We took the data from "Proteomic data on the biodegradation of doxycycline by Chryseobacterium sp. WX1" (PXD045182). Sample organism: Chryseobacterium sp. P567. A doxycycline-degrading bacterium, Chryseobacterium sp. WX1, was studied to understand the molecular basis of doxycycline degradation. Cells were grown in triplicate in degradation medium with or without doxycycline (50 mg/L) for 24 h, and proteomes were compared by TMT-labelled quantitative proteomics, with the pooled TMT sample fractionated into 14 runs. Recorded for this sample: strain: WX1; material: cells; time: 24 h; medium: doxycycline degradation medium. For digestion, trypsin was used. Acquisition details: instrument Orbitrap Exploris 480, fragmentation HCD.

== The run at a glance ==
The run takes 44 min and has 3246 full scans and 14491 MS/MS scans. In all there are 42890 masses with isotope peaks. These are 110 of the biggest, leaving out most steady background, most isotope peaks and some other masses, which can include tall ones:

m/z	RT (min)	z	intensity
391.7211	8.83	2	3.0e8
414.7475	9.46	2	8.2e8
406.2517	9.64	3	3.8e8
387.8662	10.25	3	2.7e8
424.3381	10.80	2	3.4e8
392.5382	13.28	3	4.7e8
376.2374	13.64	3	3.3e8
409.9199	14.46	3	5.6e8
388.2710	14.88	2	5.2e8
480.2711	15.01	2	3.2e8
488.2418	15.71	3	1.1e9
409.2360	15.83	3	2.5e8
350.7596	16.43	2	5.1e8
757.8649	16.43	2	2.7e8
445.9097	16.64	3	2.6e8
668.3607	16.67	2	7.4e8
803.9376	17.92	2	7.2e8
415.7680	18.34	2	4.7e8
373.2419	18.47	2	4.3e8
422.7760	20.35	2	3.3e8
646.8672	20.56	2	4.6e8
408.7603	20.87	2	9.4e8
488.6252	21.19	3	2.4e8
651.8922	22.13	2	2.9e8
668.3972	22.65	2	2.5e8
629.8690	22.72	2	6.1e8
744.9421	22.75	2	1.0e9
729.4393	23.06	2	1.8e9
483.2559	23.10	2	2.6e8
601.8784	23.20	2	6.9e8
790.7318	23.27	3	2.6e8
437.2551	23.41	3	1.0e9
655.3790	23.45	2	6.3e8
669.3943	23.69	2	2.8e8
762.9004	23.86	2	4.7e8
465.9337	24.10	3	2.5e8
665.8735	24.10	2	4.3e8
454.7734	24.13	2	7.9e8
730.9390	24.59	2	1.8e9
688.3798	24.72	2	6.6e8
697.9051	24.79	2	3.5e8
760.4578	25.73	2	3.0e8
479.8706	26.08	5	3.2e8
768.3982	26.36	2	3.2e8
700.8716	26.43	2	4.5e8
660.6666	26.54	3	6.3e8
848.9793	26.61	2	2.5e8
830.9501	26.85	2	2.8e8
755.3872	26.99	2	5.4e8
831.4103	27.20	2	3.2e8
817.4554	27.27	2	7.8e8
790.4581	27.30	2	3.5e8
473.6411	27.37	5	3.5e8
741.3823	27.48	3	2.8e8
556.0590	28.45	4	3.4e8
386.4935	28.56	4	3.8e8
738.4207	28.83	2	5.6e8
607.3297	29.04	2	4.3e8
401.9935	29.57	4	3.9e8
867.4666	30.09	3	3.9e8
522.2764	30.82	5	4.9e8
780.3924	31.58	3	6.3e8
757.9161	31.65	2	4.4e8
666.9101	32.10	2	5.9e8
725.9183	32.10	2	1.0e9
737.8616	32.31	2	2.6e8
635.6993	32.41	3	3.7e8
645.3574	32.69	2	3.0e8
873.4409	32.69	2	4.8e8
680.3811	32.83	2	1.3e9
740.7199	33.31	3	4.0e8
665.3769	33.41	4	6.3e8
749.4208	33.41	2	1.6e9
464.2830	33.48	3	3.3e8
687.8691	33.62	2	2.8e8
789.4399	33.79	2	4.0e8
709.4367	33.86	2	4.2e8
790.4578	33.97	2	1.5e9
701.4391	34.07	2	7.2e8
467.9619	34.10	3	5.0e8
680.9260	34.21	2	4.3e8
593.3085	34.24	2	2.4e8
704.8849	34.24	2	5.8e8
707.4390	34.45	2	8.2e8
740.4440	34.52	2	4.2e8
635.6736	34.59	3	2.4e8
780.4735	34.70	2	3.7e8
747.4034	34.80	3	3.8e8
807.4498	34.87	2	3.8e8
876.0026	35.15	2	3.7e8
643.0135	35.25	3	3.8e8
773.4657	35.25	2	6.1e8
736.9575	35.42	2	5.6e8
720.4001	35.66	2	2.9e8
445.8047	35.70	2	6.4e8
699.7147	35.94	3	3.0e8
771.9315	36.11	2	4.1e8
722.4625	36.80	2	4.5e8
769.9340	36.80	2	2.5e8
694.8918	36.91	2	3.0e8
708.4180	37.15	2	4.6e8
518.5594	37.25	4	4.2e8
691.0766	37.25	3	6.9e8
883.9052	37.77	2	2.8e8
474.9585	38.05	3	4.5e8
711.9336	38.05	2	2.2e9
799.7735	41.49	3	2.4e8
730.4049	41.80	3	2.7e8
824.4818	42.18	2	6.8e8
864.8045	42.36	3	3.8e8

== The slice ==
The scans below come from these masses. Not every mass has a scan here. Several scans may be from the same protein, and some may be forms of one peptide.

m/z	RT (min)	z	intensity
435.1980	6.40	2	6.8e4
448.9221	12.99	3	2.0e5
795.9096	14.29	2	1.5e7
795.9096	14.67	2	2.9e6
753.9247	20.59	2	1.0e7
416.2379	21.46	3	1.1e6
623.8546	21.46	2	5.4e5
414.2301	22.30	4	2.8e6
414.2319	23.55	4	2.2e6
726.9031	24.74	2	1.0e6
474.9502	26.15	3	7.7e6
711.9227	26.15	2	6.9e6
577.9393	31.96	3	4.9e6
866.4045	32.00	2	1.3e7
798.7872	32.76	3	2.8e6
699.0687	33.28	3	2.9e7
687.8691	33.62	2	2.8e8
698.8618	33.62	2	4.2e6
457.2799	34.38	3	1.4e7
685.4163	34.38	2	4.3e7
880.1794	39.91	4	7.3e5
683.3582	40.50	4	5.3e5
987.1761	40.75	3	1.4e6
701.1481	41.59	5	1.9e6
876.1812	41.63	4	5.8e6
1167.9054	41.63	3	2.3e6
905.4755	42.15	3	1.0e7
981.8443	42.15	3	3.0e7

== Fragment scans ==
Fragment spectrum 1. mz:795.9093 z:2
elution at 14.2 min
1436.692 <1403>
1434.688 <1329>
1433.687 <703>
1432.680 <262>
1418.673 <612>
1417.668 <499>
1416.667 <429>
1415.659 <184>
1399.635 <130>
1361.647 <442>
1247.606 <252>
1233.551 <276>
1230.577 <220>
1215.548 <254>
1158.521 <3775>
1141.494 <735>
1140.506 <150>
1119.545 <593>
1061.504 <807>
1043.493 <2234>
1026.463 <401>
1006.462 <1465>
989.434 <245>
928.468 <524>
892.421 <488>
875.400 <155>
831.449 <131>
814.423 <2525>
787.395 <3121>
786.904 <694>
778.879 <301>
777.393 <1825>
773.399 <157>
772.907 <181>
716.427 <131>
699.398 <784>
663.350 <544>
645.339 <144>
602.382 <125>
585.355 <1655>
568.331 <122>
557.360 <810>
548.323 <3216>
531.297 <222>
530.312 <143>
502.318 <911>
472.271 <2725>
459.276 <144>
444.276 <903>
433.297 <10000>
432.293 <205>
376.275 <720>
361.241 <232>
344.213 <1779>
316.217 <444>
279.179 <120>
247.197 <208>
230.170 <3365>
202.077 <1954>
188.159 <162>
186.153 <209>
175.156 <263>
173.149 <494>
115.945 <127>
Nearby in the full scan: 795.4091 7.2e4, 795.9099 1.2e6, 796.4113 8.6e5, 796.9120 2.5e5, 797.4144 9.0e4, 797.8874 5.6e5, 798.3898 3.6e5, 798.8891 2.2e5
Proposed peptide: [TMT6plex]-NQINDNDN[Deamidated]GK[TMT6plex] - 0.99
Source protein: Porin (EU348_04595, A0A411DJD0, Chryseobacterium indologenes)
Peak annotations:
y1 376.275
y2 433.297
y3 548.323
y4 663.350
y5 777.393
y6 892.421
y7 1006.462
y8 1119.545
y9 1247.606
b1 344.213
b2 472.271
b3 585.355
b4 699.398
b5 814.423
b6 928.468
b7 1043.493
b8 1158.521
b9 1215.548
y3-H2O 530.312
y3-NH3 531.297
y4-H2O 645.339
y6-NH3 875.400
y7-NH3 989.434
y9-NH3 1230.577
b3-NH3 568.331
b7-NH3 1026.463
b8-H2O 1140.506
b8-NH3 1141.494
a1 316.217
a2 444.276
a3 557.360
precursor-H2O(2+) 786.904
precursor-NH3(2+) 787.395
intact tag 230.170

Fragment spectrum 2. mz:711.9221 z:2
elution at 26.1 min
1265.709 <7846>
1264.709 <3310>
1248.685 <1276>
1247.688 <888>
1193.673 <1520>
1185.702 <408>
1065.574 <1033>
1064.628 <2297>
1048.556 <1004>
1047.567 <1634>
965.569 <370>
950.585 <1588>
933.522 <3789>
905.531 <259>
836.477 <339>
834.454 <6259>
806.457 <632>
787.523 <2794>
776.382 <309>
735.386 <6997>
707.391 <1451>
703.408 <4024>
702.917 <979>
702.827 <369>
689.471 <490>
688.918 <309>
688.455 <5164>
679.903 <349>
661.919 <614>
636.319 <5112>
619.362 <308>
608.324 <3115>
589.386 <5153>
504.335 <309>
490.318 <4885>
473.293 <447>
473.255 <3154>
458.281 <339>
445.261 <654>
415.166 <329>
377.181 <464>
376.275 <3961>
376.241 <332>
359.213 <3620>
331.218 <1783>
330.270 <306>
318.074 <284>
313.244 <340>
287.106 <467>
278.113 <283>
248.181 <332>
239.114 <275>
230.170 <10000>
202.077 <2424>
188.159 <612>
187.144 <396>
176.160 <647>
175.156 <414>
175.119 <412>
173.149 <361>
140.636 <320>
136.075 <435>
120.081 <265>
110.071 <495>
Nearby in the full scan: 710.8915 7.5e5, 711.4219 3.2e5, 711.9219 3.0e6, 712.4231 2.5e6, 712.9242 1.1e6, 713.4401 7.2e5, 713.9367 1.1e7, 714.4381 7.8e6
Proposed peptide: [TMT6plex]-ENYVVVNK[TMT6plex] - 0.99
Source protein: Insulinase family protein (EU348_11810, A0A411DN86, Chryseobacterium indologenes)
Peak annotations:
y1 376.275
y2 490.318
y3 589.386
y4 688.455
y5 787.523
y6 950.585
y7 1064.628
b1 359.213
b2 473.255
b3 636.319
b4 735.386
b5 834.454
b6 933.522
b7 1047.567
y2-NH3 473.293
a1 331.218
a2 445.261
a3 608.324
a4 707.391
a5 806.457
a6 905.531
precursor-H2O(2+) 702.917
precursor-NH3(2+) 703.408
int. NY 278.113
int. NYV 377.181
immonium Y 136.075
intact tag 230.170

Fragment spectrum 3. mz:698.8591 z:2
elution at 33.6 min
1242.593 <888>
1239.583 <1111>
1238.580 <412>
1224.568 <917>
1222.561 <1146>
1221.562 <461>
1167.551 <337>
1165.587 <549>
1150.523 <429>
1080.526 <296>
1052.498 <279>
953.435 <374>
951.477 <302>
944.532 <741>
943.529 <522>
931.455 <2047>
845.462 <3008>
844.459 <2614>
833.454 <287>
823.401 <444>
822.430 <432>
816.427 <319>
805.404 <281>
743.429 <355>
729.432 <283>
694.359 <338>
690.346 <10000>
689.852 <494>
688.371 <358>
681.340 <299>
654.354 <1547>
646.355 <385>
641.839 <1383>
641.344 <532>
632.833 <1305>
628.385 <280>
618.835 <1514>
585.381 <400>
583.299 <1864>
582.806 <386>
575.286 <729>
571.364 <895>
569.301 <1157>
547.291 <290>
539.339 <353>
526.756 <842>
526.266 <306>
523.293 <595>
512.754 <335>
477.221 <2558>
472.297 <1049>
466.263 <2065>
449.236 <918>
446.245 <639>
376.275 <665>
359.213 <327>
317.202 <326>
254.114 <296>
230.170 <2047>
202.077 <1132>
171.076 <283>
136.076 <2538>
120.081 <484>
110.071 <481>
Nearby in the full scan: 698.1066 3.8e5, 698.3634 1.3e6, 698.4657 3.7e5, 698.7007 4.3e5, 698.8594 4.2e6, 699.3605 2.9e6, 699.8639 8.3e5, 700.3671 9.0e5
Proposed peptide: [TMT6plex]-SEELQDVLVN, carrying a sodium ion in place of a proton (+21.982 Da) at an undetermined site - 0.75
Source protein: N-acetyltransferase (EU348_15300, A0A411DTY9, Chryseobacterium indologenes), if the peptide is right
Peak annotations:
y7 822.430
y8 951.477
b1 317.202
b2 446.245
b3 575.286
b4 688.371
b5 816.427
b6 953.435
b7 1052.498
b8 1165.587
y7-NH3 805.404
a3 547.291
precursor-H2O(2+) 689.852
precursor-NH3(2+) 690.346
int. D[Cation:Na]VLV 449.236
intact tag 230.170

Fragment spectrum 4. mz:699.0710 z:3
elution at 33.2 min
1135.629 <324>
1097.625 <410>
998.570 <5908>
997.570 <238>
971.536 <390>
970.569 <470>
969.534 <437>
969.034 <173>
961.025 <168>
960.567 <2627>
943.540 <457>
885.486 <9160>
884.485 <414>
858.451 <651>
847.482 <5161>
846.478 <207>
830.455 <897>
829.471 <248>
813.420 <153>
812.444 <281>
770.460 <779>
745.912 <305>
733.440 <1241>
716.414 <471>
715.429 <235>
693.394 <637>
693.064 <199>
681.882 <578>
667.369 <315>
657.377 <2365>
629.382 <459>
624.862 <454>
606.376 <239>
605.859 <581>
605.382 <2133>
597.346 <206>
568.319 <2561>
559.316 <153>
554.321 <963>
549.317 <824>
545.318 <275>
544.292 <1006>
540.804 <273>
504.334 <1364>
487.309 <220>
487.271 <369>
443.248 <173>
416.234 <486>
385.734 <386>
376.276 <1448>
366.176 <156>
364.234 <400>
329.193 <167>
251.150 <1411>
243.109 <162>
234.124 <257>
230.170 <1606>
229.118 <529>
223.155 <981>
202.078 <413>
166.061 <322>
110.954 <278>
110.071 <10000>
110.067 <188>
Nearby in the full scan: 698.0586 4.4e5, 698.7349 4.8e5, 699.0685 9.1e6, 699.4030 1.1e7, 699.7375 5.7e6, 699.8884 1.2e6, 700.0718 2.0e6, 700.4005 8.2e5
Proposed peptide: [TMT6plex]-GEAGLLDLHINQTQK[TMT6plex] - 0.99
Source protein: Insulinase family protein (EU348_11810, A0A411DN86, Chryseobacterium indologenes)
Peak annotations:
y1 376.276
y2 504.334
y3 605.382
y4 733.440
y5 847.482
y6 960.567
y7 1097.625
y7(2+) 549.317
y8(2+) 605.859
b2 416.234
b3 487.271
b4 544.292
b5 657.377
b6 770.460
b7 885.486
b8 998.570
b9 1135.629
b9(2+) 568.319
b10(2+) 624.862
b11(2+) 681.882
b12(2+) 745.912
y2-NH3 487.309
y4-H2O 715.429
y4-NH3 716.414
y5-H2O 829.471
y5-NH3 830.455
y6-NH3 943.540
y7-NH3(2+) 540.804
y8-NH3(2+) 597.346
b9-H2O(2+) 559.316
a5 629.382
precursor-H2O(3+) 693.064
precursor-NH3(3+) 693.394
int. LH-CO 223.155
int. LD 229.118
int. NQ 243.109
int. LH 251.150
int. LHI 364.234
int. DLH 366.176
immonium H 110.071
intact tag 230.170

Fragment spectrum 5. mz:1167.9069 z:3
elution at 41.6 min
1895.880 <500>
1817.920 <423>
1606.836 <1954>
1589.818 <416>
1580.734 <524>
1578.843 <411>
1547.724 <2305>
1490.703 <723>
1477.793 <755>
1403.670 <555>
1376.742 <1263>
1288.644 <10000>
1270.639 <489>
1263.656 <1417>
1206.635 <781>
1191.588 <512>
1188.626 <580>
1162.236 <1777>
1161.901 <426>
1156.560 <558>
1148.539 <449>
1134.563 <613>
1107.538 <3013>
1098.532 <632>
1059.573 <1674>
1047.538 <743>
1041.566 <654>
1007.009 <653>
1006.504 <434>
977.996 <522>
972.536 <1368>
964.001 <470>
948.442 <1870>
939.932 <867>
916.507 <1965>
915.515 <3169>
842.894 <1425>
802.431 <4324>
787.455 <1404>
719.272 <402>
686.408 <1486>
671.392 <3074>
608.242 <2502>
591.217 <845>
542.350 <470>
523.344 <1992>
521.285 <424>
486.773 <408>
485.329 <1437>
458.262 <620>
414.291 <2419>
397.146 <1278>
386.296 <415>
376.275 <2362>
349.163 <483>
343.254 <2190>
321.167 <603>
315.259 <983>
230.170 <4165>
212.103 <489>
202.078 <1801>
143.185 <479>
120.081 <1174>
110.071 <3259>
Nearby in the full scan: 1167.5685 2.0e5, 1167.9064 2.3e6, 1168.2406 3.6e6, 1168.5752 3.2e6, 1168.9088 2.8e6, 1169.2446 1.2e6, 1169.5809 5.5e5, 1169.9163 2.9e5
Proposed peptide: [TMT6plex]-LAAGEMIGSFGLTEPNHGSDPGSMETYFK[TMT6plex] - 0.99
Source protein: glutaryl-CoA dehydrogenase (ETF) (EU348_21360, A0A411DTB2, Chryseobacterium indologenes)
Peak annotations:
y1 376.275
y2 523.344
y3 686.408
y4 787.455
y6 1047.538
y7 1134.563
y8 1191.588
y9 1288.644
y10 1403.670
y11 1490.703
y12 1547.724
y13(2+) 842.894
y15 1895.880
y15(2+) 948.442
y19(2+) 1148.539
b1 343.254
b2 414.291
b3 485.329
b4 542.350
b5 671.392
b6 802.431
b7 915.515
b8 972.536
b9 1059.573
b10 1206.635
b11 1263.656
b12 1376.742
b13 1477.793
b14 1606.836
b16 1817.920
b17(2+) 977.996
b18(2+) 1006.504
b20(2+) 1107.538
y9-H2O 1270.639
y15-NH3(2+) 939.932
b9-H2O 1041.566
b10-H2O 1188.626
b20-H2O(2+) 1098.532
a1 315.259
a2 386.296
a14 1578.843
precursor-H2O(3+) 1161.901
precursor-NH3(3+) 1162.236
int. PN 212.103
int. PNH 349.163
int. HGSD 397.146
int. PNHGSD 608.242
immonium H 110.071
immonium F 120.081
intact tag 230.170
b18(2+) iso1 1007.009

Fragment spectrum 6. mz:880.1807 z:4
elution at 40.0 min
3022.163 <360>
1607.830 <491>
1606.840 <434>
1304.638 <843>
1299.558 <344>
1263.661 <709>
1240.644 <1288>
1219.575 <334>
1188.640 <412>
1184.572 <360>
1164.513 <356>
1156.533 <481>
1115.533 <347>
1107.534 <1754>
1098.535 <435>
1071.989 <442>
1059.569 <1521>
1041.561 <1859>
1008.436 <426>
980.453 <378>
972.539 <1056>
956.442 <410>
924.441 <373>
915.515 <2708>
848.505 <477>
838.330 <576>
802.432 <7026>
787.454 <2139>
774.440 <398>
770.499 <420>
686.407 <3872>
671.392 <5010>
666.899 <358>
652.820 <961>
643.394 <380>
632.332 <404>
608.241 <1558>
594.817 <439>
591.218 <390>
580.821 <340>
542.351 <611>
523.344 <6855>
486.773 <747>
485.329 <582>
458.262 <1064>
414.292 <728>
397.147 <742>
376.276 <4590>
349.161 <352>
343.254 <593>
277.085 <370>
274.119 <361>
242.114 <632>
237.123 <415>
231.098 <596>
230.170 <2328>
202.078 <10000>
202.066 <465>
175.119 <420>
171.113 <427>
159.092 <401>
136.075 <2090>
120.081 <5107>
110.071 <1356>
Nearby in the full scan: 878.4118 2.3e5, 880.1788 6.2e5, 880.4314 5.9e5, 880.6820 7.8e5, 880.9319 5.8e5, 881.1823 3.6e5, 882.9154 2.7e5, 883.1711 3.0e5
Against scan 5, the neutral mass is about 15.99 Da heavier. Shared peaks include scan 5's b9, b11, b14, b20(2+), y1, y2, y3 and y4. Shifted by that mass, divided by the ion's charge: that scan's y9 to 1304.638, y15(2+) to 956.442, y19(2+) to 1156.533.
Proposed peptide: [TMT6plex]-LAAGEMIGSFGLTEPNHGSDPGSM[Oxidation]ETYFK[TMT6plex] - 0.99
Source protein: glutaryl-CoA dehydrogenase (ETF) (EU348_21360, A0A411DTB2, Chryseobacterium indologenes)
Peak annotations:
y1 376.276
y2 523.344
y3 686.407
y4 787.454
y9 1304.638
y9(2+) 652.820
y15(2+) 956.442
y19(2+) 1156.533
b1 343.254
b2 414.292
b3 485.329
b4 542.351
b5 671.392
b6 802.432
b7 915.515
b8 972.539
b9 1059.569
b11 1263.661
b14 1606.840
b20(2+) 1107.534
b22(2+) 1184.572
y9-CH4SO 1240.644
y15-CH4SO(2+) 924.441
b9-H2O 1041.561
b20-H2O(2+) 1098.535
b23-NH3(2+) 1219.575
a5 643.394
a6 774.440
int. IG 171.113
int. TE 231.098
int. PGS 242.114
int. M[Oxidation]E 277.085
int. PNH 349.161
int. HGSD 397.147
int. PNHGSD 608.241
immonium H 110.071
immonium F 120.081
immonium Y 136.075
intact tag 230.170
b14 iso1 1607.830

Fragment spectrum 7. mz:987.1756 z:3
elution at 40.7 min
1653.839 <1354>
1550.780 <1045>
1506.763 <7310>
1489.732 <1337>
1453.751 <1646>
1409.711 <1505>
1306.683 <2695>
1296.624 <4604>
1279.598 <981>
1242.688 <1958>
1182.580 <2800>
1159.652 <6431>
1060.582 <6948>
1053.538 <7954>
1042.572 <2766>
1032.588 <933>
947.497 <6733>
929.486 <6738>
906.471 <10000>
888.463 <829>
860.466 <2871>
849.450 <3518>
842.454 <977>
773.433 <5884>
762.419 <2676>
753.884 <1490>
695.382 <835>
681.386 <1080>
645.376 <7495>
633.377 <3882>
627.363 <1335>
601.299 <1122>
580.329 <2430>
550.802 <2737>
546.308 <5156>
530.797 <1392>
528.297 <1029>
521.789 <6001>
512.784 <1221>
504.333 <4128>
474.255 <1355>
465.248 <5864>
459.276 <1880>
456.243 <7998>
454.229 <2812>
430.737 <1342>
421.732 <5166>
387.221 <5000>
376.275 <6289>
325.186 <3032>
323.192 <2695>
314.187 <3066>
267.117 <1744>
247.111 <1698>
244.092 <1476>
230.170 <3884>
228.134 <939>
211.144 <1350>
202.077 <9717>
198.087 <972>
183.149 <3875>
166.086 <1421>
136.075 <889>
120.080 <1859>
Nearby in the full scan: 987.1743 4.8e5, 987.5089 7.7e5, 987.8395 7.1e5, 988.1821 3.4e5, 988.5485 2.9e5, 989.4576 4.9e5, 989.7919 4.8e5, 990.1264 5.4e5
Proposed peptide: [TMT6plex]-SAASVQSSLVM[Oxidation]FPINEFGSEEQK[TMT6plex] - 0.99
Source protein: glutaryl-CoA dehydrogenase (ETF) (EU348_21360, A0A411DTB2, Chryseobacterium indologenes)
Peak annotations:
y1 376.275
y2 504.333
y3 633.377
y4 762.419
y5 849.450
y6 906.471
y7 1053.538
y8 1182.580
y9 1296.624
y10 1409.711
y11 1506.763
y11(2+) 753.884
y12 1653.839
b3 459.276
b4 546.308
b5 645.376
b6 773.433
b7 860.466
b8 947.497
b9 1060.582
b10 1159.652
b11 1306.683
b12 1453.751
y6-H2O 888.463
y9-NH3 1279.598
y11-NH3 1489.732
b4-H2O 528.297
b5-H2O 627.363
b7-H2O 842.454
b8-H2O 929.486
b9-H2O 1042.572
b11-CH4SO 1242.688
a9 1032.588
int. PI-CO 183.149
int. PI 211.144
int. VQ 228.134
int. NE 244.092
int. VM[Oxidation] 247.111
int. PIN 325.186
int. SSLV 387.221
int. PINE 454.229
int. PINEF 601.299
immonium F 120.080
intact tag 230.170

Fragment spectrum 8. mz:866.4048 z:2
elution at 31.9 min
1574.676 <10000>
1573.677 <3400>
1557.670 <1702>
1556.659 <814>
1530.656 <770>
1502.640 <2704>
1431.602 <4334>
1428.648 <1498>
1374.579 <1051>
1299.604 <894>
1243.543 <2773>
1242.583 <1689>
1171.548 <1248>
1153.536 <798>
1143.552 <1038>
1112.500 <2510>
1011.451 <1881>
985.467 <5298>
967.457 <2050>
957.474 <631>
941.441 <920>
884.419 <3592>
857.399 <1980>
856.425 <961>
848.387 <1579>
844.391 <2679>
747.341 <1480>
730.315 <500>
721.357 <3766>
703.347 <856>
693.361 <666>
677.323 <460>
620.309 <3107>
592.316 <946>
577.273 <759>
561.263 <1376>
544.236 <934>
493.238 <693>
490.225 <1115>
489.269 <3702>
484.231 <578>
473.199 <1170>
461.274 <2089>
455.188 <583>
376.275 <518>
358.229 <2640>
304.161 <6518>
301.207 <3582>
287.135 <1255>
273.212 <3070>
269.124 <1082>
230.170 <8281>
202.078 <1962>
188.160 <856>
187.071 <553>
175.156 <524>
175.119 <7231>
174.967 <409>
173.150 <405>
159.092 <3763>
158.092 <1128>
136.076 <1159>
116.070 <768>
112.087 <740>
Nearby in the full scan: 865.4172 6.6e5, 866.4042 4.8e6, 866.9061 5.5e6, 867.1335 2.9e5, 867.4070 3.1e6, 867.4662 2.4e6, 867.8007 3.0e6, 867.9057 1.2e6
Proposed peptide: [TMT6plex]-AGMMTYTWAGEER - 0.99
Source protein: N-acetyltransferase (EU348_15300, A0A411DTY9, Chryseobacterium indologenes)
Peak annotations:
y1 175.119
y2 304.161
y4 490.225
y5 561.263
y6 747.341
y7 848.387
y8 1011.451
y9 1112.500
y10 1243.543
y11 1374.579
y12 1431.602
b1 301.207
b2 358.229
b3 489.269
b4 620.309
b5 721.357
b6 884.419
b7 985.467
b8 1171.548
b9 1242.583
b10 1299.604
b11 1428.648
y1-NH3 158.092
y2-NH3 287.135
y4-NH3 473.199
y5-NH3 544.236
y6-NH3 730.315
b5-H2O 703.347
b7-H2O 967.457
b8-H2O 1153.536
a1 273.212
a3 461.274
a4 592.316
a5 693.361
a6 856.425
a7 957.474
a8 1143.552
precursor-H2O(2+) 857.399
int. GE 187.071
immonium R-NH3 112.087
immonium Y 136.076
immonium W 159.092
intact tag 230.170

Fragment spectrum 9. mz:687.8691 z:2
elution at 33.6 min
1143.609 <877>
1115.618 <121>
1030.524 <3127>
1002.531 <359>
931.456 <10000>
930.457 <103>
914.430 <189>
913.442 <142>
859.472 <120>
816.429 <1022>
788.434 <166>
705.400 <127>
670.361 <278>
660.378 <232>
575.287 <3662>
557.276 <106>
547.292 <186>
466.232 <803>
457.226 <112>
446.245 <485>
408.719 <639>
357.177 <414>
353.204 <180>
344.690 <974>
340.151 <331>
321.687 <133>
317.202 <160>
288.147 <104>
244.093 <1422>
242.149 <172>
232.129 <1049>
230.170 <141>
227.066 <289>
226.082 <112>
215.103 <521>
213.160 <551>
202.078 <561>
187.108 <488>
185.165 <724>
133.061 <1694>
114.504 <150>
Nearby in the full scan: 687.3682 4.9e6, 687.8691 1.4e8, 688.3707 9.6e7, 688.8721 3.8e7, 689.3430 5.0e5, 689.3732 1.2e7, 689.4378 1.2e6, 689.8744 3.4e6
Proposed peptide: [TMT6plex]-SEELQDVLVN - 0.99
Source protein: N-acetyltransferase (EU348_15300, A0A411DTY9, Chryseobacterium indologenes)
Peak annotations:
y1 133.061
y2 232.129
b1 317.202
b2 446.245
b3 575.287
b5 816.429
b6 931.456
b7 1030.524
b8 1143.609
y2-NH3 215.103
b3-H2O 557.276
b4-H2O 670.361
b6-H2O 913.442
b6-NH3 914.430
a3 547.292
a5 788.434
a7 1002.531
a8 1115.618
int. VL-CO 185.165
int. VL 213.160
int. LQ 242.149
int. QD 244.093
int. LQD 357.177
intact tag 230.170

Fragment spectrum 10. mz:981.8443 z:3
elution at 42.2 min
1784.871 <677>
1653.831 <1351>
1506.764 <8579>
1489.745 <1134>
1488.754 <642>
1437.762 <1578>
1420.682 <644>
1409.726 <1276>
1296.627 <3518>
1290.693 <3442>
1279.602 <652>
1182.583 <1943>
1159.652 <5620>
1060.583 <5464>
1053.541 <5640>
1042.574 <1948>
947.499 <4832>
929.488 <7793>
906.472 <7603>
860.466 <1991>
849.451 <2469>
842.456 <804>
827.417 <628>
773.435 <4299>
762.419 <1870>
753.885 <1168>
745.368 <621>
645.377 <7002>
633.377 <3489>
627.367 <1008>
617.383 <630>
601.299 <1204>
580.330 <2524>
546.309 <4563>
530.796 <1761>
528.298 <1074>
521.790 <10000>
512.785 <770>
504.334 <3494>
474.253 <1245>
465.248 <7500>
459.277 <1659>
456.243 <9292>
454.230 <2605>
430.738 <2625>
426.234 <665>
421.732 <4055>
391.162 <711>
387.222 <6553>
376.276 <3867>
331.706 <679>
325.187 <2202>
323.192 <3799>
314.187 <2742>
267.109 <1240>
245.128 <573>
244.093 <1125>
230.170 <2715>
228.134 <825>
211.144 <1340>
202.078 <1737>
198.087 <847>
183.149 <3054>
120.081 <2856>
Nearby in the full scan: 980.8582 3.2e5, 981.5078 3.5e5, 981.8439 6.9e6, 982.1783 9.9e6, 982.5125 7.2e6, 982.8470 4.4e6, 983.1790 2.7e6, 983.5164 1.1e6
Relative to scan 7, this peptide measures about 15.99 Da lighter. Recurring here: scan 7's y5, y6, y7, y8, y9, y11, y11(2+) and y12. Shifted by that mass: that scan's b11 to 1290.693, b12 to 1437.762.
Proposed peptide: [TMT6plex]-SAASVQSSLVMFPINEFGSEEQK[TMT6plex] - 0.99
Source protein: glutaryl-CoA dehydrogenase (ETF) (EU348_21360, A0A411DTB2, Chryseobacterium indologenes)
Peak annotations:
y1 376.276
y2 504.334
y3 633.377
y4 762.419
y5 849.451
y6 906.472
y7 1053.541
y8 1182.583
y9 1296.627
y11 1506.764
y11(2+) 753.885
y12 1653.831
y12(2+) 827.417
y13 1784.871
b3 459.277
b4 546.309
b5 645.377
b6 773.435
b7 860.466
b8 947.499
b9 1060.583
b10 1159.652
b11 1290.693
b12 1437.762
y9-NH3 1279.602
y11-H2O 1488.754
y11-NH3 1489.745
y11-NH3(2+) 745.368
b4-H2O 528.298
b5-H2O 627.367
b7-H2O 842.456
b8-H2O 929.488
b9-H2O 1042.574
a5 617.383
int. PI-CO 183.149
int. PI 211.144
int. VQ 228.134
int. NE 244.093
int. FP 245.128
int. PIN 325.187
int. SSLV 387.222
int. NEF 391.162
int. PINE 454.230
int. PINEF 601.299
immonium F 120.081
intact tag 230.170

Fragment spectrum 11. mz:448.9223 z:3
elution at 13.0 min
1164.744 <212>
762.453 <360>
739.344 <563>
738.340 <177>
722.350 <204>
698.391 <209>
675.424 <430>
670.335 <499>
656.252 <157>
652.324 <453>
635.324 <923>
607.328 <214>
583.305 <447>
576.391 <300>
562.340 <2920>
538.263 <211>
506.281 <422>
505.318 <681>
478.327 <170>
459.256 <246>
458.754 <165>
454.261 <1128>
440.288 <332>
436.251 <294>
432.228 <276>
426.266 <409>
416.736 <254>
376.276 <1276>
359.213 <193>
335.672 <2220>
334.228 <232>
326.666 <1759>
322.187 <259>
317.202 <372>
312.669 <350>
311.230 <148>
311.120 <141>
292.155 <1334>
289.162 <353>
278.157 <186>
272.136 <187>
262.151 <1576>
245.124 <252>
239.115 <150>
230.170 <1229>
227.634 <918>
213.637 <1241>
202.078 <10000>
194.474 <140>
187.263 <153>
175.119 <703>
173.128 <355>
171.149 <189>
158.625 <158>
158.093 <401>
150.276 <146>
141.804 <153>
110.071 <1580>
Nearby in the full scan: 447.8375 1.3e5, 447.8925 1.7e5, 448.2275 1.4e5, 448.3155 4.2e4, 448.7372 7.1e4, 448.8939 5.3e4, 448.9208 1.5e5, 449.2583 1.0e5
Proposed peptide: [TMT6plex]-SHESIGEK[TMT6plex] - 0.99
Source protein: Taurine catabolism dioxygenase TauD (EU348_10555, A0A411DMK7, Chryseobacterium indologenes)
Peak annotations:
y1 376.276
y2 505.318
y3 562.340
y4 675.424
y5 762.453
b1 317.202
b2 454.261
b2(2+) 227.634
b3 583.305
b3(2+) 292.155
b4 670.335
b4(2+) 335.672
b2-H2O 436.251
b4-H2O 652.324
b4-H2O(2+) 326.666
a2 426.266
immonium H 110.071
intact tag 230.170

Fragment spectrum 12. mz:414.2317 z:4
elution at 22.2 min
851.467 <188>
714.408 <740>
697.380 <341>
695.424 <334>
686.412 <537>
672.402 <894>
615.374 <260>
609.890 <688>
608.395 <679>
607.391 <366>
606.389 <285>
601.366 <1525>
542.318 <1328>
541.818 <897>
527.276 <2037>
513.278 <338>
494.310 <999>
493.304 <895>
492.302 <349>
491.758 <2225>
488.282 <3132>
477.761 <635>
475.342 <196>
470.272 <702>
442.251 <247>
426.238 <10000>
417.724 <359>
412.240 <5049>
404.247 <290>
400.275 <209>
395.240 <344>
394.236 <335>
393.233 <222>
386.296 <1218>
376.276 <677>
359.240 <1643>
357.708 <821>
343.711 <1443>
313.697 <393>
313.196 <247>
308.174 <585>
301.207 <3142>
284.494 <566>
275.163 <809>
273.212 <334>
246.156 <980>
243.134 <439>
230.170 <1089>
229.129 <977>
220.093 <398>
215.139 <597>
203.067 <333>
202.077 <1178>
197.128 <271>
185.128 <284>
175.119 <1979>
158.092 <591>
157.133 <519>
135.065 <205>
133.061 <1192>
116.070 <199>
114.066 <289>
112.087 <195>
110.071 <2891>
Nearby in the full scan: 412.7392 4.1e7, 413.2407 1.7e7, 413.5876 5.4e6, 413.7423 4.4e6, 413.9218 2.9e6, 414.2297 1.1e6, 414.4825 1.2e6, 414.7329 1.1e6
Proposed peptide: [TMT6plex]-RN[Deamidated]NVHMAIEIAR - 0.55; [TMT6plex]-RNN[Deamidated]VHMAIEIAR - 0.40
These differ only in where the modification sits.
Source protein: glutaryl-CoA dehydrogenase (ETF) (EU348_21360, A0A411DTB2, Chryseobacterium indologenes)
Peak annotations under the best match:
y1 175.119
y2 246.156
y3 359.240
y4 488.282
y5 601.366
y6 672.402
b3(2+) 308.174
b4 714.408
b4(2+) 357.708
b5 851.467
b5(2+) 426.238
b5(3+) 284.494
b6(2+) 491.758
b7(2+) 527.276
y1-NH3 158.092
y2-NH3 229.129
y4-H2O 470.272
b4-NH3 697.380
b5-NH3(2+) 417.724
a4 686.412
int. AI-CO 157.133
int. AI 185.128
int. IE-CO 215.139
int. IE 243.134
immonium H 110.071
immonium R-NH3 112.087
intact tag 230.170

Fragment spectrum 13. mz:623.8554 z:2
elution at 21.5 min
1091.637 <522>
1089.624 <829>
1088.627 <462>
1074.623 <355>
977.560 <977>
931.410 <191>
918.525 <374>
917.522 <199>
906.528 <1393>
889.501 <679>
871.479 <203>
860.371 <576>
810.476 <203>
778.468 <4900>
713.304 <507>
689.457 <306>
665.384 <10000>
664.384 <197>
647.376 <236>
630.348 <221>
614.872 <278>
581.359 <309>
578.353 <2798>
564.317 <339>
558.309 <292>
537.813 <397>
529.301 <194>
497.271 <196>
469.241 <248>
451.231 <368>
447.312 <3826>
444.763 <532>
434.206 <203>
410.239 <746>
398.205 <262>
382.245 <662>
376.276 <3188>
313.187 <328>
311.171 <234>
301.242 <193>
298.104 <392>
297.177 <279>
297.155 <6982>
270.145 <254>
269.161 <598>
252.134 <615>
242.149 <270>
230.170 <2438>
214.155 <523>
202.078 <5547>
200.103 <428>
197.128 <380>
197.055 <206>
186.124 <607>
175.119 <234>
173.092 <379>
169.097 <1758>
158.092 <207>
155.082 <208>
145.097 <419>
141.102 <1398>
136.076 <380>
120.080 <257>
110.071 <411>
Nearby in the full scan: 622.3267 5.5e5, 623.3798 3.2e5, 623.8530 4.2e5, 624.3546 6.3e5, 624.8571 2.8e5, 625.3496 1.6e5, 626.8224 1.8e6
Proposed peptide: ATPAQISMAK[TMT6plex] - 0.99
Source protein: glutaryl-CoA dehydrogenase (ETF) (EU348_21360, A0A411DTB2, Chryseobacterium indologenes)
Peak annotations:
y1 376.276
y2 447.312
y3 578.353
y4 665.384
y5 778.468
y6 906.528
y7 977.560
y8 1074.623
y8(2+) 537.813
b2 173.092
b3 270.145
b5 469.241
y4-H2O 647.376
y6-NH3 889.501
y6-H2O(2+) 444.763
y8-NH3(2+) 529.301
b2-H2O 155.082
b3-H2O 252.134
b5-H2O 451.231
b6-H2O 564.317
a2 145.097
a3 242.149
int. PA-CO 141.102
int. PA 169.097
int. AQ 200.103
int. PAQ 297.155
int. AQI 313.187
int. TPAQ 398.205
int. PAQI 410.239
int. PAQIS 497.271
intact tag 230.170

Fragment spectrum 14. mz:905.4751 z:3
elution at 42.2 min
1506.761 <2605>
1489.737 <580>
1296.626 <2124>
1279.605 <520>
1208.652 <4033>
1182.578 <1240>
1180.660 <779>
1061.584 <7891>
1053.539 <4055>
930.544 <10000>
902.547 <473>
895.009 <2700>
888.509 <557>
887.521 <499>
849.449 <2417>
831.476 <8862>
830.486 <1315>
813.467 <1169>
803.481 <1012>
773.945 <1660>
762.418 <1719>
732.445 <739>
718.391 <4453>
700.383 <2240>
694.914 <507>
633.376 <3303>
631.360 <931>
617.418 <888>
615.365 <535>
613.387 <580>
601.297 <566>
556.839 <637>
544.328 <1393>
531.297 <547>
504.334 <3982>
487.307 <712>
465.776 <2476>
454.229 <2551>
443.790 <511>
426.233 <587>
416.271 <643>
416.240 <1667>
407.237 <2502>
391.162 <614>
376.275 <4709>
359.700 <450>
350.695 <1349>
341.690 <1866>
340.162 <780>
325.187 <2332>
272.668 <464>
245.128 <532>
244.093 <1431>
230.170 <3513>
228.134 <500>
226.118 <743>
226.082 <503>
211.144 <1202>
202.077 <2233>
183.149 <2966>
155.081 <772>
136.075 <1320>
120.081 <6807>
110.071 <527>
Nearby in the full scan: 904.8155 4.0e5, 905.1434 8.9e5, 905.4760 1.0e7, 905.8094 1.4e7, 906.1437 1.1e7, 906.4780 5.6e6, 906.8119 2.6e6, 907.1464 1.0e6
Relative to scan 10, this peptide measures about 229.11 Da lighter. The two peak together, so the shorter may have broken off the longer in the ion source. Shared peaks include scan 10's y2, y3, y4, y5, y7, y8, y9 and y11. Shifted by that mass: scan 10's b5 to 416.271 (b2 here), b6 to 544.328 (b3 here), b7 to 631.360 (b4 here), b8 to 718.391 (b5 here), b9 to 831.476 (b6 here).
Proposed peptide: [TMT6plex]-SVQSSLVMFPINEFGSEEQK[TMT6plex] - 0.99
Source protein: glutaryl-CoA dehydrogenase (ETF) (EU348_21360, A0A411DTB2, Chryseobacterium indologenes)
Peak annotations:
y1 376.275
y2 504.334
y3 633.376
y4 762.418
y5 849.449
y7 1053.539
y8 1182.578
y9 1296.626
y11 1506.761
b2 416.271
b3 544.328
b4 631.360
b5 718.391
b6 831.476
b7 930.544
b8 1061.584
b9 1208.652
y2-NH3 487.307
y3-H2O 615.365
y9-NH3 1279.605
y11-NH3 1489.737
b5-H2O 700.383
b6-H2O 813.467
a6 803.481
a7 902.547
a9 1180.660
int. PI-CO 183.149
int. PI 211.144
int. NE-H2O 226.082
int. VQ 228.134
int. NE 244.093
int. FP 245.128
int. PIN 325.187
int. NEF 391.162
int. PINE 454.229
int. PINEF 601.297
immonium F 120.081
intact tag 230.170

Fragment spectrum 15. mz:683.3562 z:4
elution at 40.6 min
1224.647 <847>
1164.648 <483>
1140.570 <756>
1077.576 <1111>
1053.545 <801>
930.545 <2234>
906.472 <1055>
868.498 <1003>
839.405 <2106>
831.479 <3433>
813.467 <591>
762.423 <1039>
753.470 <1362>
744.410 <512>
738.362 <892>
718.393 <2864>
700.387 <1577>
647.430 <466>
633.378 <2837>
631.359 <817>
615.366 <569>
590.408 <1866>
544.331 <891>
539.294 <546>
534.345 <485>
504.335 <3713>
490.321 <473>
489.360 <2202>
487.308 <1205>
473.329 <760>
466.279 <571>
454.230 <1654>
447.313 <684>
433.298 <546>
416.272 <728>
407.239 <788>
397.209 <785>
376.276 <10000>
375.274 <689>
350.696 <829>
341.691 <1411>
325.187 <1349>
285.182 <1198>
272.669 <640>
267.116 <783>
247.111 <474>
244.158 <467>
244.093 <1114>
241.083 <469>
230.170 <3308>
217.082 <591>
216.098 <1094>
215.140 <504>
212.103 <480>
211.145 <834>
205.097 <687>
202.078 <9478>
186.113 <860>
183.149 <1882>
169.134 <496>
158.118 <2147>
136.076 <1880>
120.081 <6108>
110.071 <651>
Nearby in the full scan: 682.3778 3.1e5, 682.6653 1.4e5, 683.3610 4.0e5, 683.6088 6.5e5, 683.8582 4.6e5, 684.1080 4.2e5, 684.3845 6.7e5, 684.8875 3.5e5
Compared with scan 14, the neutral mass is about 15.99 Da heavier. Shared peaks include that scan's b5, b6, b7, y1, y2, y3, y4 and y7. Moved by the same mass: scan 14's b8 to 1077.576, b9 to 1224.647.
Proposed peptide: [TMT6plex]-SVQSSLVM[Oxidation]FPINEFGSEEQK[TMT6plex] - 0.99
Source protein: glutaryl-CoA dehydrogenase (ETF) (EU348_21360, A0A411DTB2, Chryseobacterium indologenes)
Peak annotations:
y1 376.276
y2 504.335
y3 633.378
y4 762.423
y6 906.472
y7 1053.545
b2 416.272
b3 544.331
b4 631.359
b5 718.393
b6 831.479
b7 930.545
b8 1077.576
b9 1224.647
y2-NH3 487.308
y2-NH3(2+) 244.158
y3-H2O 615.366
y4-H2O 744.410
b5-H2O 700.387
b6-H2O 813.467
int. PI-CO 183.149
int. FG 205.097
int. PI 211.145
int. QS 216.098
int. SE 217.082
int. NE 244.093
int. VM[Oxidation] 247.111
int. PIN 325.187
int. PINE 454.230
immonium F 120.081
intact tag 230.170

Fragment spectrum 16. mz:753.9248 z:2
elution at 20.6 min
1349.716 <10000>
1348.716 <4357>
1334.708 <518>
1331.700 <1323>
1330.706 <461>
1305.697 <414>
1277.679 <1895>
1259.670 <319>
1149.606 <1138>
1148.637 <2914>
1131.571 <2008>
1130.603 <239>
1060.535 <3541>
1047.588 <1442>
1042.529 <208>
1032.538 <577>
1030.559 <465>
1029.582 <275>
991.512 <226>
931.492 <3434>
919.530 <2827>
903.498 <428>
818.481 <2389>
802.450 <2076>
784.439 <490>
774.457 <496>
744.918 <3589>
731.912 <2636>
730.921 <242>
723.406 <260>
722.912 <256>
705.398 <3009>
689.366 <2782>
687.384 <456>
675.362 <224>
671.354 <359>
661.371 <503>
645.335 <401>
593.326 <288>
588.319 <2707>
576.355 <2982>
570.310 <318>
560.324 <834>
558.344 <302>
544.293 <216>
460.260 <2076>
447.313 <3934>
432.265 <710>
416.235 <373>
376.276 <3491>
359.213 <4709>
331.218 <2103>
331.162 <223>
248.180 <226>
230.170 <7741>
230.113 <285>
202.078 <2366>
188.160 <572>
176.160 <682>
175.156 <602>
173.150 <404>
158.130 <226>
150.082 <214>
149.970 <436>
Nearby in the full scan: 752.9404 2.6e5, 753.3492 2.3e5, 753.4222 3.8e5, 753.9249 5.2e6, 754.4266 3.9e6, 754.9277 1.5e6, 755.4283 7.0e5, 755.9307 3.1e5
Proposed peptide: [TMT6plex]-ETQTLEEAK[TMT6plex] - 0.99
Source protein: Insulinase family protein (EU348_11810, A0A411DN86, Chryseobacterium indologenes)
Peak annotations:
y1 376.276
y2 447.313
y3 576.355
y4 705.398
y5 818.481
y6 919.530
y7 1047.588
y8 1148.637
b1 359.213
b2 460.260
b3 588.319
b4 689.366
b5 802.450
b6 931.492
b7 1060.535
b8 1131.571
y3-H2O 558.344
y4-H2O 687.384
y7-H2O 1029.582
y7-NH3 1030.559
b3-H2O 570.310
b4-H2O 671.354
b5-H2O 784.439
b7-H2O 1042.529
a1 331.218
a2 432.265
a3 560.324
a4 661.371
a5 774.457
a6 903.498
a7 1032.538
precursor-H2O(2+) 744.918
int. TQ 230.113
int. TQT 331.162
intact tag 230.170

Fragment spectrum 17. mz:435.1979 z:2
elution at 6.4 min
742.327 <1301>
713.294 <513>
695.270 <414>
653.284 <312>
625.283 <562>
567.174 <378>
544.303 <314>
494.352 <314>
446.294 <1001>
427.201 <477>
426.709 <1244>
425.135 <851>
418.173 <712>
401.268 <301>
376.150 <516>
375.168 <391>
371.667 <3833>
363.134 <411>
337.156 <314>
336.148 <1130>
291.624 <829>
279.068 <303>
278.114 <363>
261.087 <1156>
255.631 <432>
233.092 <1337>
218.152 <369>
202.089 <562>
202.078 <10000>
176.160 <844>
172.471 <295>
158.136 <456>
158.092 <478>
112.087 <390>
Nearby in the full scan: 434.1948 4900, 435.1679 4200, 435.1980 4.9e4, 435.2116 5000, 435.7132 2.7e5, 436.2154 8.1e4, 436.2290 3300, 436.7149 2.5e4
Proposed peptide: unassigned

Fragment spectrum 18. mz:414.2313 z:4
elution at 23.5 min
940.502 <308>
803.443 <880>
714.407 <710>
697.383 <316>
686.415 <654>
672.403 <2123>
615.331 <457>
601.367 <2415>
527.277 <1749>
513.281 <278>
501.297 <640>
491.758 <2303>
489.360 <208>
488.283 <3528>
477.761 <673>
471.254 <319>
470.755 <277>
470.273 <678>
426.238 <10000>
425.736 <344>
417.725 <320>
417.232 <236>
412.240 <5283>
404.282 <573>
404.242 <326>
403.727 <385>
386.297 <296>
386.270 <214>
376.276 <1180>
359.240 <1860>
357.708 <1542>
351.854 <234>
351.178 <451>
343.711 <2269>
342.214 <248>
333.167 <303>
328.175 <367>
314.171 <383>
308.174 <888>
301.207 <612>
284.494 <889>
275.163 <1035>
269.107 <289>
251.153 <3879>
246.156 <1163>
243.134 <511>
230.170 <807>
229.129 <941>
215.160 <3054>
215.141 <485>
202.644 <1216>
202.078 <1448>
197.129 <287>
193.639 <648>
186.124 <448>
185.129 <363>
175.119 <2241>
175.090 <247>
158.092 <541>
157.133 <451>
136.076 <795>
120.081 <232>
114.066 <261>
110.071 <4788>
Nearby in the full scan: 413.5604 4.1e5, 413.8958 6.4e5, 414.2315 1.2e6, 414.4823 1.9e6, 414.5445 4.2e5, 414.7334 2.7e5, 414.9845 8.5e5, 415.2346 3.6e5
Proposed peptide: [TMT6plex]-RN[Deamidated]NVHMAIEIAR - 0.99
Source protein: glutaryl-CoA dehydrogenase (ETF) (EU348_21360, A0A411DTB2, Chryseobacterium indologenes)
Peak annotations:
y1 175.119
y2 246.156
y3 359.240
y4 488.283
y5 601.367
y6 672.403
y7 803.443
y8 940.502
y8(2+) 470.755
y8(3+) 314.171
b1 386.270
b1(2+) 193.639
b2 501.297
b2(2+) 251.153
b3(2+) 308.174
b4 714.407
b4(2+) 357.708
b5(2+) 426.238
b5(3+) 284.494
b6(2+) 491.758
b6(3+) 328.175
b7(2+) 527.277
b7(3+) 351.854
y1-NH3 158.092
y2-NH3 229.129
y3-NH3 342.214
y4-H2O 470.273
y4-NH3 471.254
b4-NH3 697.383
b5-H2O(2+) 417.232
b5-NH3(2+) 417.725
a4 686.415
int. AI-CO 157.133
int. AI 185.129
int. IE-CO 215.141
int. IE 243.134
int. HM 269.107
int. NVH 351.178
immonium H 110.071
intact tag 230.170

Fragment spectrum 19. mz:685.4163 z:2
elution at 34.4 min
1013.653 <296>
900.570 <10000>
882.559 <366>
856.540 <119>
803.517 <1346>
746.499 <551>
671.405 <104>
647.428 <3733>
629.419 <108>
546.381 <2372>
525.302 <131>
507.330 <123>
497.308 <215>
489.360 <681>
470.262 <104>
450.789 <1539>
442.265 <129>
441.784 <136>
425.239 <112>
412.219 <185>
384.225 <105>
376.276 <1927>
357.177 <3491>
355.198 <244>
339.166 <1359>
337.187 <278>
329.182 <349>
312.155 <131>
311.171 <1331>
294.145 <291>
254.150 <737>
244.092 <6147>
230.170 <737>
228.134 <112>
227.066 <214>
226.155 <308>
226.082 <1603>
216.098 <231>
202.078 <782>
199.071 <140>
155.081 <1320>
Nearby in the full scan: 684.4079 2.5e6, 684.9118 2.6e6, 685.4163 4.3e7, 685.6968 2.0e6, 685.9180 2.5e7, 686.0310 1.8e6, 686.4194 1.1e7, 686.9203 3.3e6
Proposed peptide: ENLLPGVTGLK[TMT6plex] - 0.99
Source protein: glutaryl-CoA dehydrogenase (ETF) (EU348_21360, A0A411DTB2, Chryseobacterium indologenes)
Peak annotations:
y1 376.276
y2 489.360
y3 546.381
y4 647.428
y5 746.499
y6 803.517
y7 900.570
y7(2+) 450.789
y8 1013.653
y8(2+) 507.330
b2 244.092
b3 357.177
b4 470.262
y4-H2O 629.419
y7-H2O 882.559
y7-H2O(2+) 441.784
b2-H2O 226.082
b2-NH3 227.066
b3-H2O 339.166
a2 216.098
a3 329.182
a4 442.265
int. PG 155.081
int. NL 228.134
int. PGV 254.150
int. PGVT 355.198
int. PGVTG 412.219
int. PGVTGL 525.302
intact tag 230.170

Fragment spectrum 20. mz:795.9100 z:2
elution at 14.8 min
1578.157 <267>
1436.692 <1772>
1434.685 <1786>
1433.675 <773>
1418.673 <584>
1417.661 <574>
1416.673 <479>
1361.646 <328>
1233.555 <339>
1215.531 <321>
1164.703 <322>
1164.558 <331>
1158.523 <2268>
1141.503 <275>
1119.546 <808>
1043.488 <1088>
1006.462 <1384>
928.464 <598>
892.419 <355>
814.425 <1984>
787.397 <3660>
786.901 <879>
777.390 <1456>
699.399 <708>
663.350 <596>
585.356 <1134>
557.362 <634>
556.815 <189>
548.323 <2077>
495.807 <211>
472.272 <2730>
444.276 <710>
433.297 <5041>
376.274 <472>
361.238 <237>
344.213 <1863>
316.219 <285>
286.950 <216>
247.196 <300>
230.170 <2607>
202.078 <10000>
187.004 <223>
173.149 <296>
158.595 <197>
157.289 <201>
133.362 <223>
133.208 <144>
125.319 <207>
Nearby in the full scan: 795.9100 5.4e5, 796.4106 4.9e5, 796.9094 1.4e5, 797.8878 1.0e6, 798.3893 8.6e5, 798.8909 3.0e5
Same precursor as scan 1. The peaks in common include scan 1's y1, y2, y3, y4, y5, y6, y7 and y8.
Proposed peptide: [TMT6plex]-NQINDNDN[Deamidated]GK[TMT6plex] - 0.99
Source protein: Porin (EU348_04595, A0A411DJD0, Chryseobacterium indologenes)
Peak annotations:
y1 376.274
y2 433.297
y3 548.323
y4 663.350
y5 777.390
y6 892.419
y7 1006.462
y8 1119.546
b1 344.213
b2 472.272
b3 585.356
b4 699.399
b5 814.425
b6 928.464
b7 1043.488
b8 1158.523
b9 1215.531
b8-NH3 1141.503
a1 316.219
a2 444.276
a3 557.362
precursor-H2O(2+) 786.901
precursor-NH3(2+) 787.397
intact tag 230.170

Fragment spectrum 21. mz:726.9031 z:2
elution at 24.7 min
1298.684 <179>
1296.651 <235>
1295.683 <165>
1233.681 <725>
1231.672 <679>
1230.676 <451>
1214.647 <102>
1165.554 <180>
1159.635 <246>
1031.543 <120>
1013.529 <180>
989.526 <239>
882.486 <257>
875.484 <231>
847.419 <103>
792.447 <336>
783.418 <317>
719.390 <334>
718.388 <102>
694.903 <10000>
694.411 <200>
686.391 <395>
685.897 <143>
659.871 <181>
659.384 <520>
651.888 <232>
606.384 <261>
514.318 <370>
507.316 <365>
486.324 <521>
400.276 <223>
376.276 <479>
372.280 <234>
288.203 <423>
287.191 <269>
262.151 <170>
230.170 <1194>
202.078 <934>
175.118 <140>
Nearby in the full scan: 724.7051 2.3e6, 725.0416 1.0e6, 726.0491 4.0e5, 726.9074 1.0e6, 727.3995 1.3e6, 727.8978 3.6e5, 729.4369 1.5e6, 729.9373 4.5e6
Proposed peptide: [TMT6plex]-GLNM[Oxidation]GEVMK[TMT6plex] - 0.90
Source protein: 50S ribosomal protein L27 (EG352_16375, A0AAD0YY96, Chryseobacterium indologenes)
Peak annotations:
y1 376.276
y2 507.316
y3 606.384
y5 792.447
b1 287.191
b2 400.276
b3 514.318
b6 847.419
y6-CH4SO 875.484
y7-CH4SO 989.526
b6-CH4SO 783.418
b7-CH4SO 882.486
b8-CH4SO 1013.529
a2 372.280
a3 486.324
precursor-CH4SO(2+) 694.903
intact tag 230.170

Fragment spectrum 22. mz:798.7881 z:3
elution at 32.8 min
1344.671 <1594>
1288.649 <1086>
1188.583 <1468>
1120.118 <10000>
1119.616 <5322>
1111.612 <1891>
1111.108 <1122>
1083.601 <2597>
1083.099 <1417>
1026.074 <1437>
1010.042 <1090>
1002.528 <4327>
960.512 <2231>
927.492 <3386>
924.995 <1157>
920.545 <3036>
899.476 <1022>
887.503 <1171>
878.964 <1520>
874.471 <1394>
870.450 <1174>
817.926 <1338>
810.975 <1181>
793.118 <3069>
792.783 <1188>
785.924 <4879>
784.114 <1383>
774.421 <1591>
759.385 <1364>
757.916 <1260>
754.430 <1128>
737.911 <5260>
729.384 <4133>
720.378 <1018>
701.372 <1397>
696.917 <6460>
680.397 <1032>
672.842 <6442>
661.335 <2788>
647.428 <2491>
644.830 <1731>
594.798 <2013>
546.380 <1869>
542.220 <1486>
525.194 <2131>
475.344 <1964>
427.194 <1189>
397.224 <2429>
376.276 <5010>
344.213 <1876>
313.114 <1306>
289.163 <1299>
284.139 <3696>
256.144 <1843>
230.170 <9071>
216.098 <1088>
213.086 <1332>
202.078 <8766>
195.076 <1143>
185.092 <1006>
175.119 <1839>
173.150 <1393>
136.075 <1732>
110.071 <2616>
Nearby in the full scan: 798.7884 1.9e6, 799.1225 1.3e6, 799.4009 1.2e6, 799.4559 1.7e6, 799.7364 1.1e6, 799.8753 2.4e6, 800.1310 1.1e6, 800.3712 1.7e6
Proposed peptide: [TMT6plex]-NSTEILDK[TMT6plex]DC[Carbamidomethyl]LTAVK[TMT6plex] - 0.99
Source protein: Taurine catabolism dioxygenase TauD (EU348_10555, A0A411DMK7, Chryseobacterium indologenes)
Peak annotations:
y1 376.276
y2 475.344
y3 546.380
y4 647.428
y6 920.545
y8(2+) 696.917
y9(2+) 754.430
y10(2+) 810.975
y14(2+) 1026.074
b1 344.213
b4 661.335
b5 774.421
b6 887.503
b7 1002.528
b8(2+) 680.397
b9(2+) 737.911
b10(2+) 817.926
b11(2+) 874.471
b12(2+) 924.995
b13(2+) 960.512
b14(2+) 1010.042
precursor-H2O(3+) 792.783
precursor-NH3(3+) 793.118
intact tag 230.170

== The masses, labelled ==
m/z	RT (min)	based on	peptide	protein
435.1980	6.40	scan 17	unlabelled	-
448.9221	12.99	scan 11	[TMT6plex]-SHESIGEK[TMT6plex]	Taurine catabolism dioxygenase TauD (A0A411DMK7)
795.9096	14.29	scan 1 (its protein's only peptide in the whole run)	[TMT6plex]-NQINDNDN[Deamidated]GK[TMT6plex]	Porin (A0A411DJD0) (rests on one peptide)
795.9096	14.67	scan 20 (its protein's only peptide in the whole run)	[TMT6plex]-NQINDNDN[Deamidated]GK[TMT6plex]	Porin (A0A411DJD0) (rests on one peptide)
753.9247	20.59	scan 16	[TMT6plex]-ETQTLEEAK[TMT6plex]	Insulinase family protein (A0A411DN86)
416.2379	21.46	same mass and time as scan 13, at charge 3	ATPAQISMAK[TMT6plex]	glutaryl-CoA dehydrogenase (ETF) (A0A411DTB2)
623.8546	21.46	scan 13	ATPAQISMAK[TMT6plex]	glutaryl-CoA dehydrogenase (ETF) (A0A411DTB2)
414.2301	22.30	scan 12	[TMT6plex]-RN[Deamidated]NVHMAIEIAR (site uncertain)	glutaryl-CoA dehydrogenase (ETF) (A0A411DTB2)
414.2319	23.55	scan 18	[TMT6plex]-RN[Deamidated]NVHMAIEIAR	glutaryl-CoA dehydrogenase (ETF) (A0A411DTB2)
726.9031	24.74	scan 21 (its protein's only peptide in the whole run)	[TMT6plex]-GLNM[Oxidation]GEVMK[TMT6plex]	50S ribosomal protein L27 (A0AAD0YY96) (rests on one peptide)
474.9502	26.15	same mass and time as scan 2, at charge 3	[TMT6plex]-ENYVVVNK[TMT6plex]	Insulinase family protein (A0A411DN86)
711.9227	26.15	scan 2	[TMT6plex]-ENYVVVNK[TMT6plex]	Insulinase family protein (A0A411DN86)
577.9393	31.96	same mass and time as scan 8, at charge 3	[TMT6plex]-AGMMTYTWAGEER	N-acetyltransferase (A0A411DTY9)
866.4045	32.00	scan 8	[TMT6plex]-AGMMTYTWAGEER	N-acetyltransferase (A0A411DTY9)
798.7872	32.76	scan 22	[TMT6plex]-NSTEILDK[TMT6plex]DC[Carbamidomethyl]LTAVK[TMT6plex]	Taurine catabolism dioxygenase TauD (A0A411DMK7)
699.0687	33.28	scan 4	[TMT6plex]-GEAGLLDLHINQTQK[TMT6plex]	Insulinase family protein (A0A411DN86)
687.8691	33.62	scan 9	[TMT6plex]-SEELQDVLVN	N-acetyltransferase (A0A411DTY9)
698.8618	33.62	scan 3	[TMT6plex]-SEELQDVLVN with a sodium ion in place of a proton (+21.982 Da) (unlocalised) (uncertain)	N-acetyltransferase (A0A411DTY9), if the peptide is right
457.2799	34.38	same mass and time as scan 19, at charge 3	ENLLPGVTGLK[TMT6plex]	glutaryl-CoA dehydrogenase (ETF) (A0A411DTB2)
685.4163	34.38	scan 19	ENLLPGVTGLK[TMT6plex]	glutaryl-CoA dehydrogenase (ETF) (A0A411DTB2)
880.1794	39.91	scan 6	[TMT6plex]-LAAGEMIGSFGLTEPNHGSDPGSM[Oxidation]ETYFK[TMT6plex]	glutaryl-CoA dehydrogenase (ETF) (A0A411DTB2)
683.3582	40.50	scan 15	[TMT6plex]-SVQSSLVM[Oxidation]FPINEFGSEEQK[TMT6plex]	glutaryl-CoA dehydrogenase (ETF) (A0A411DTB2)
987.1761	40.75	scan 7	[TMT6plex]-SAASVQSSLVM[Oxidation]FPINEFGSEEQK[TMT6plex]	glutaryl-CoA dehydrogenase (ETF) (A0A411DTB2)
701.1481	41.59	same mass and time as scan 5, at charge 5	[TMT6plex]-LAAGEMIGSFGLTEPNHGSDPGSMETYFK[TMT6plex]	glutaryl-CoA dehydrogenase (ETF) (A0A411DTB2)
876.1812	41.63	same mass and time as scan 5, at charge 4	[TMT6plex]-LAAGEMIGSFGLTEPNHGSDPGSMETYFK[TMT6plex]	glutaryl-CoA dehydrogenase (ETF) (A0A411DTB2)
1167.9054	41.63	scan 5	[TMT6plex]-LAAGEMIGSFGLTEPNHGSDPGSMETYFK[TMT6plex]	glutaryl-CoA dehydrogenase (ETF) (A0A411DTB2)
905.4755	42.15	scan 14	[TMT6plex]-SVQSSLVMFPINEFGSEEQK[TMT6plex]	glutaryl-CoA dehydrogenase (ETF) (A0A411DTB2)
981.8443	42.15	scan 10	[TMT6plex]-SAASVQSSLVMFPINEFGSEEQK[TMT6plex]	glutaryl-CoA dehydrogenase (ETF) (A0A411DTB2)

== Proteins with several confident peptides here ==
- Scans 2, 4 and 16: 3 peptides of Insulinase family protein (EU348_11810, A0A411DN86, Chryseobacterium indologenes). These scans cover residues 344-358, 383-391 and 474-481 of its 955 residues.
- Scans 5, 6, 7, 10, 12, 13, 14, 15, 18 and 19: 6 peptides of glutaryl-CoA dehydrogenase (ETF) (EU348_21360, A0A411DTB2, Chryseobacterium indologenes). These scans cover residues 99-121, 128-156, 232-242 and 320-341 of its 392 residues.
- Scans 8 and 9: 2 peptides of N-acetyltransferase (EU348_15300, A0A411DTY9, Chryseobacterium indologenes). These scans cover residues 23-35 and 85-94 of its 94 residues. Scan 3 may belong here too.
- Scans 11 and 22: 2 peptides of Taurine catabolism dioxygenase TauD (EU348_10555, A0A411DMK7, Chryseobacterium indologenes). These scans cover residues 2-16 and 203-210 of its 365 residues.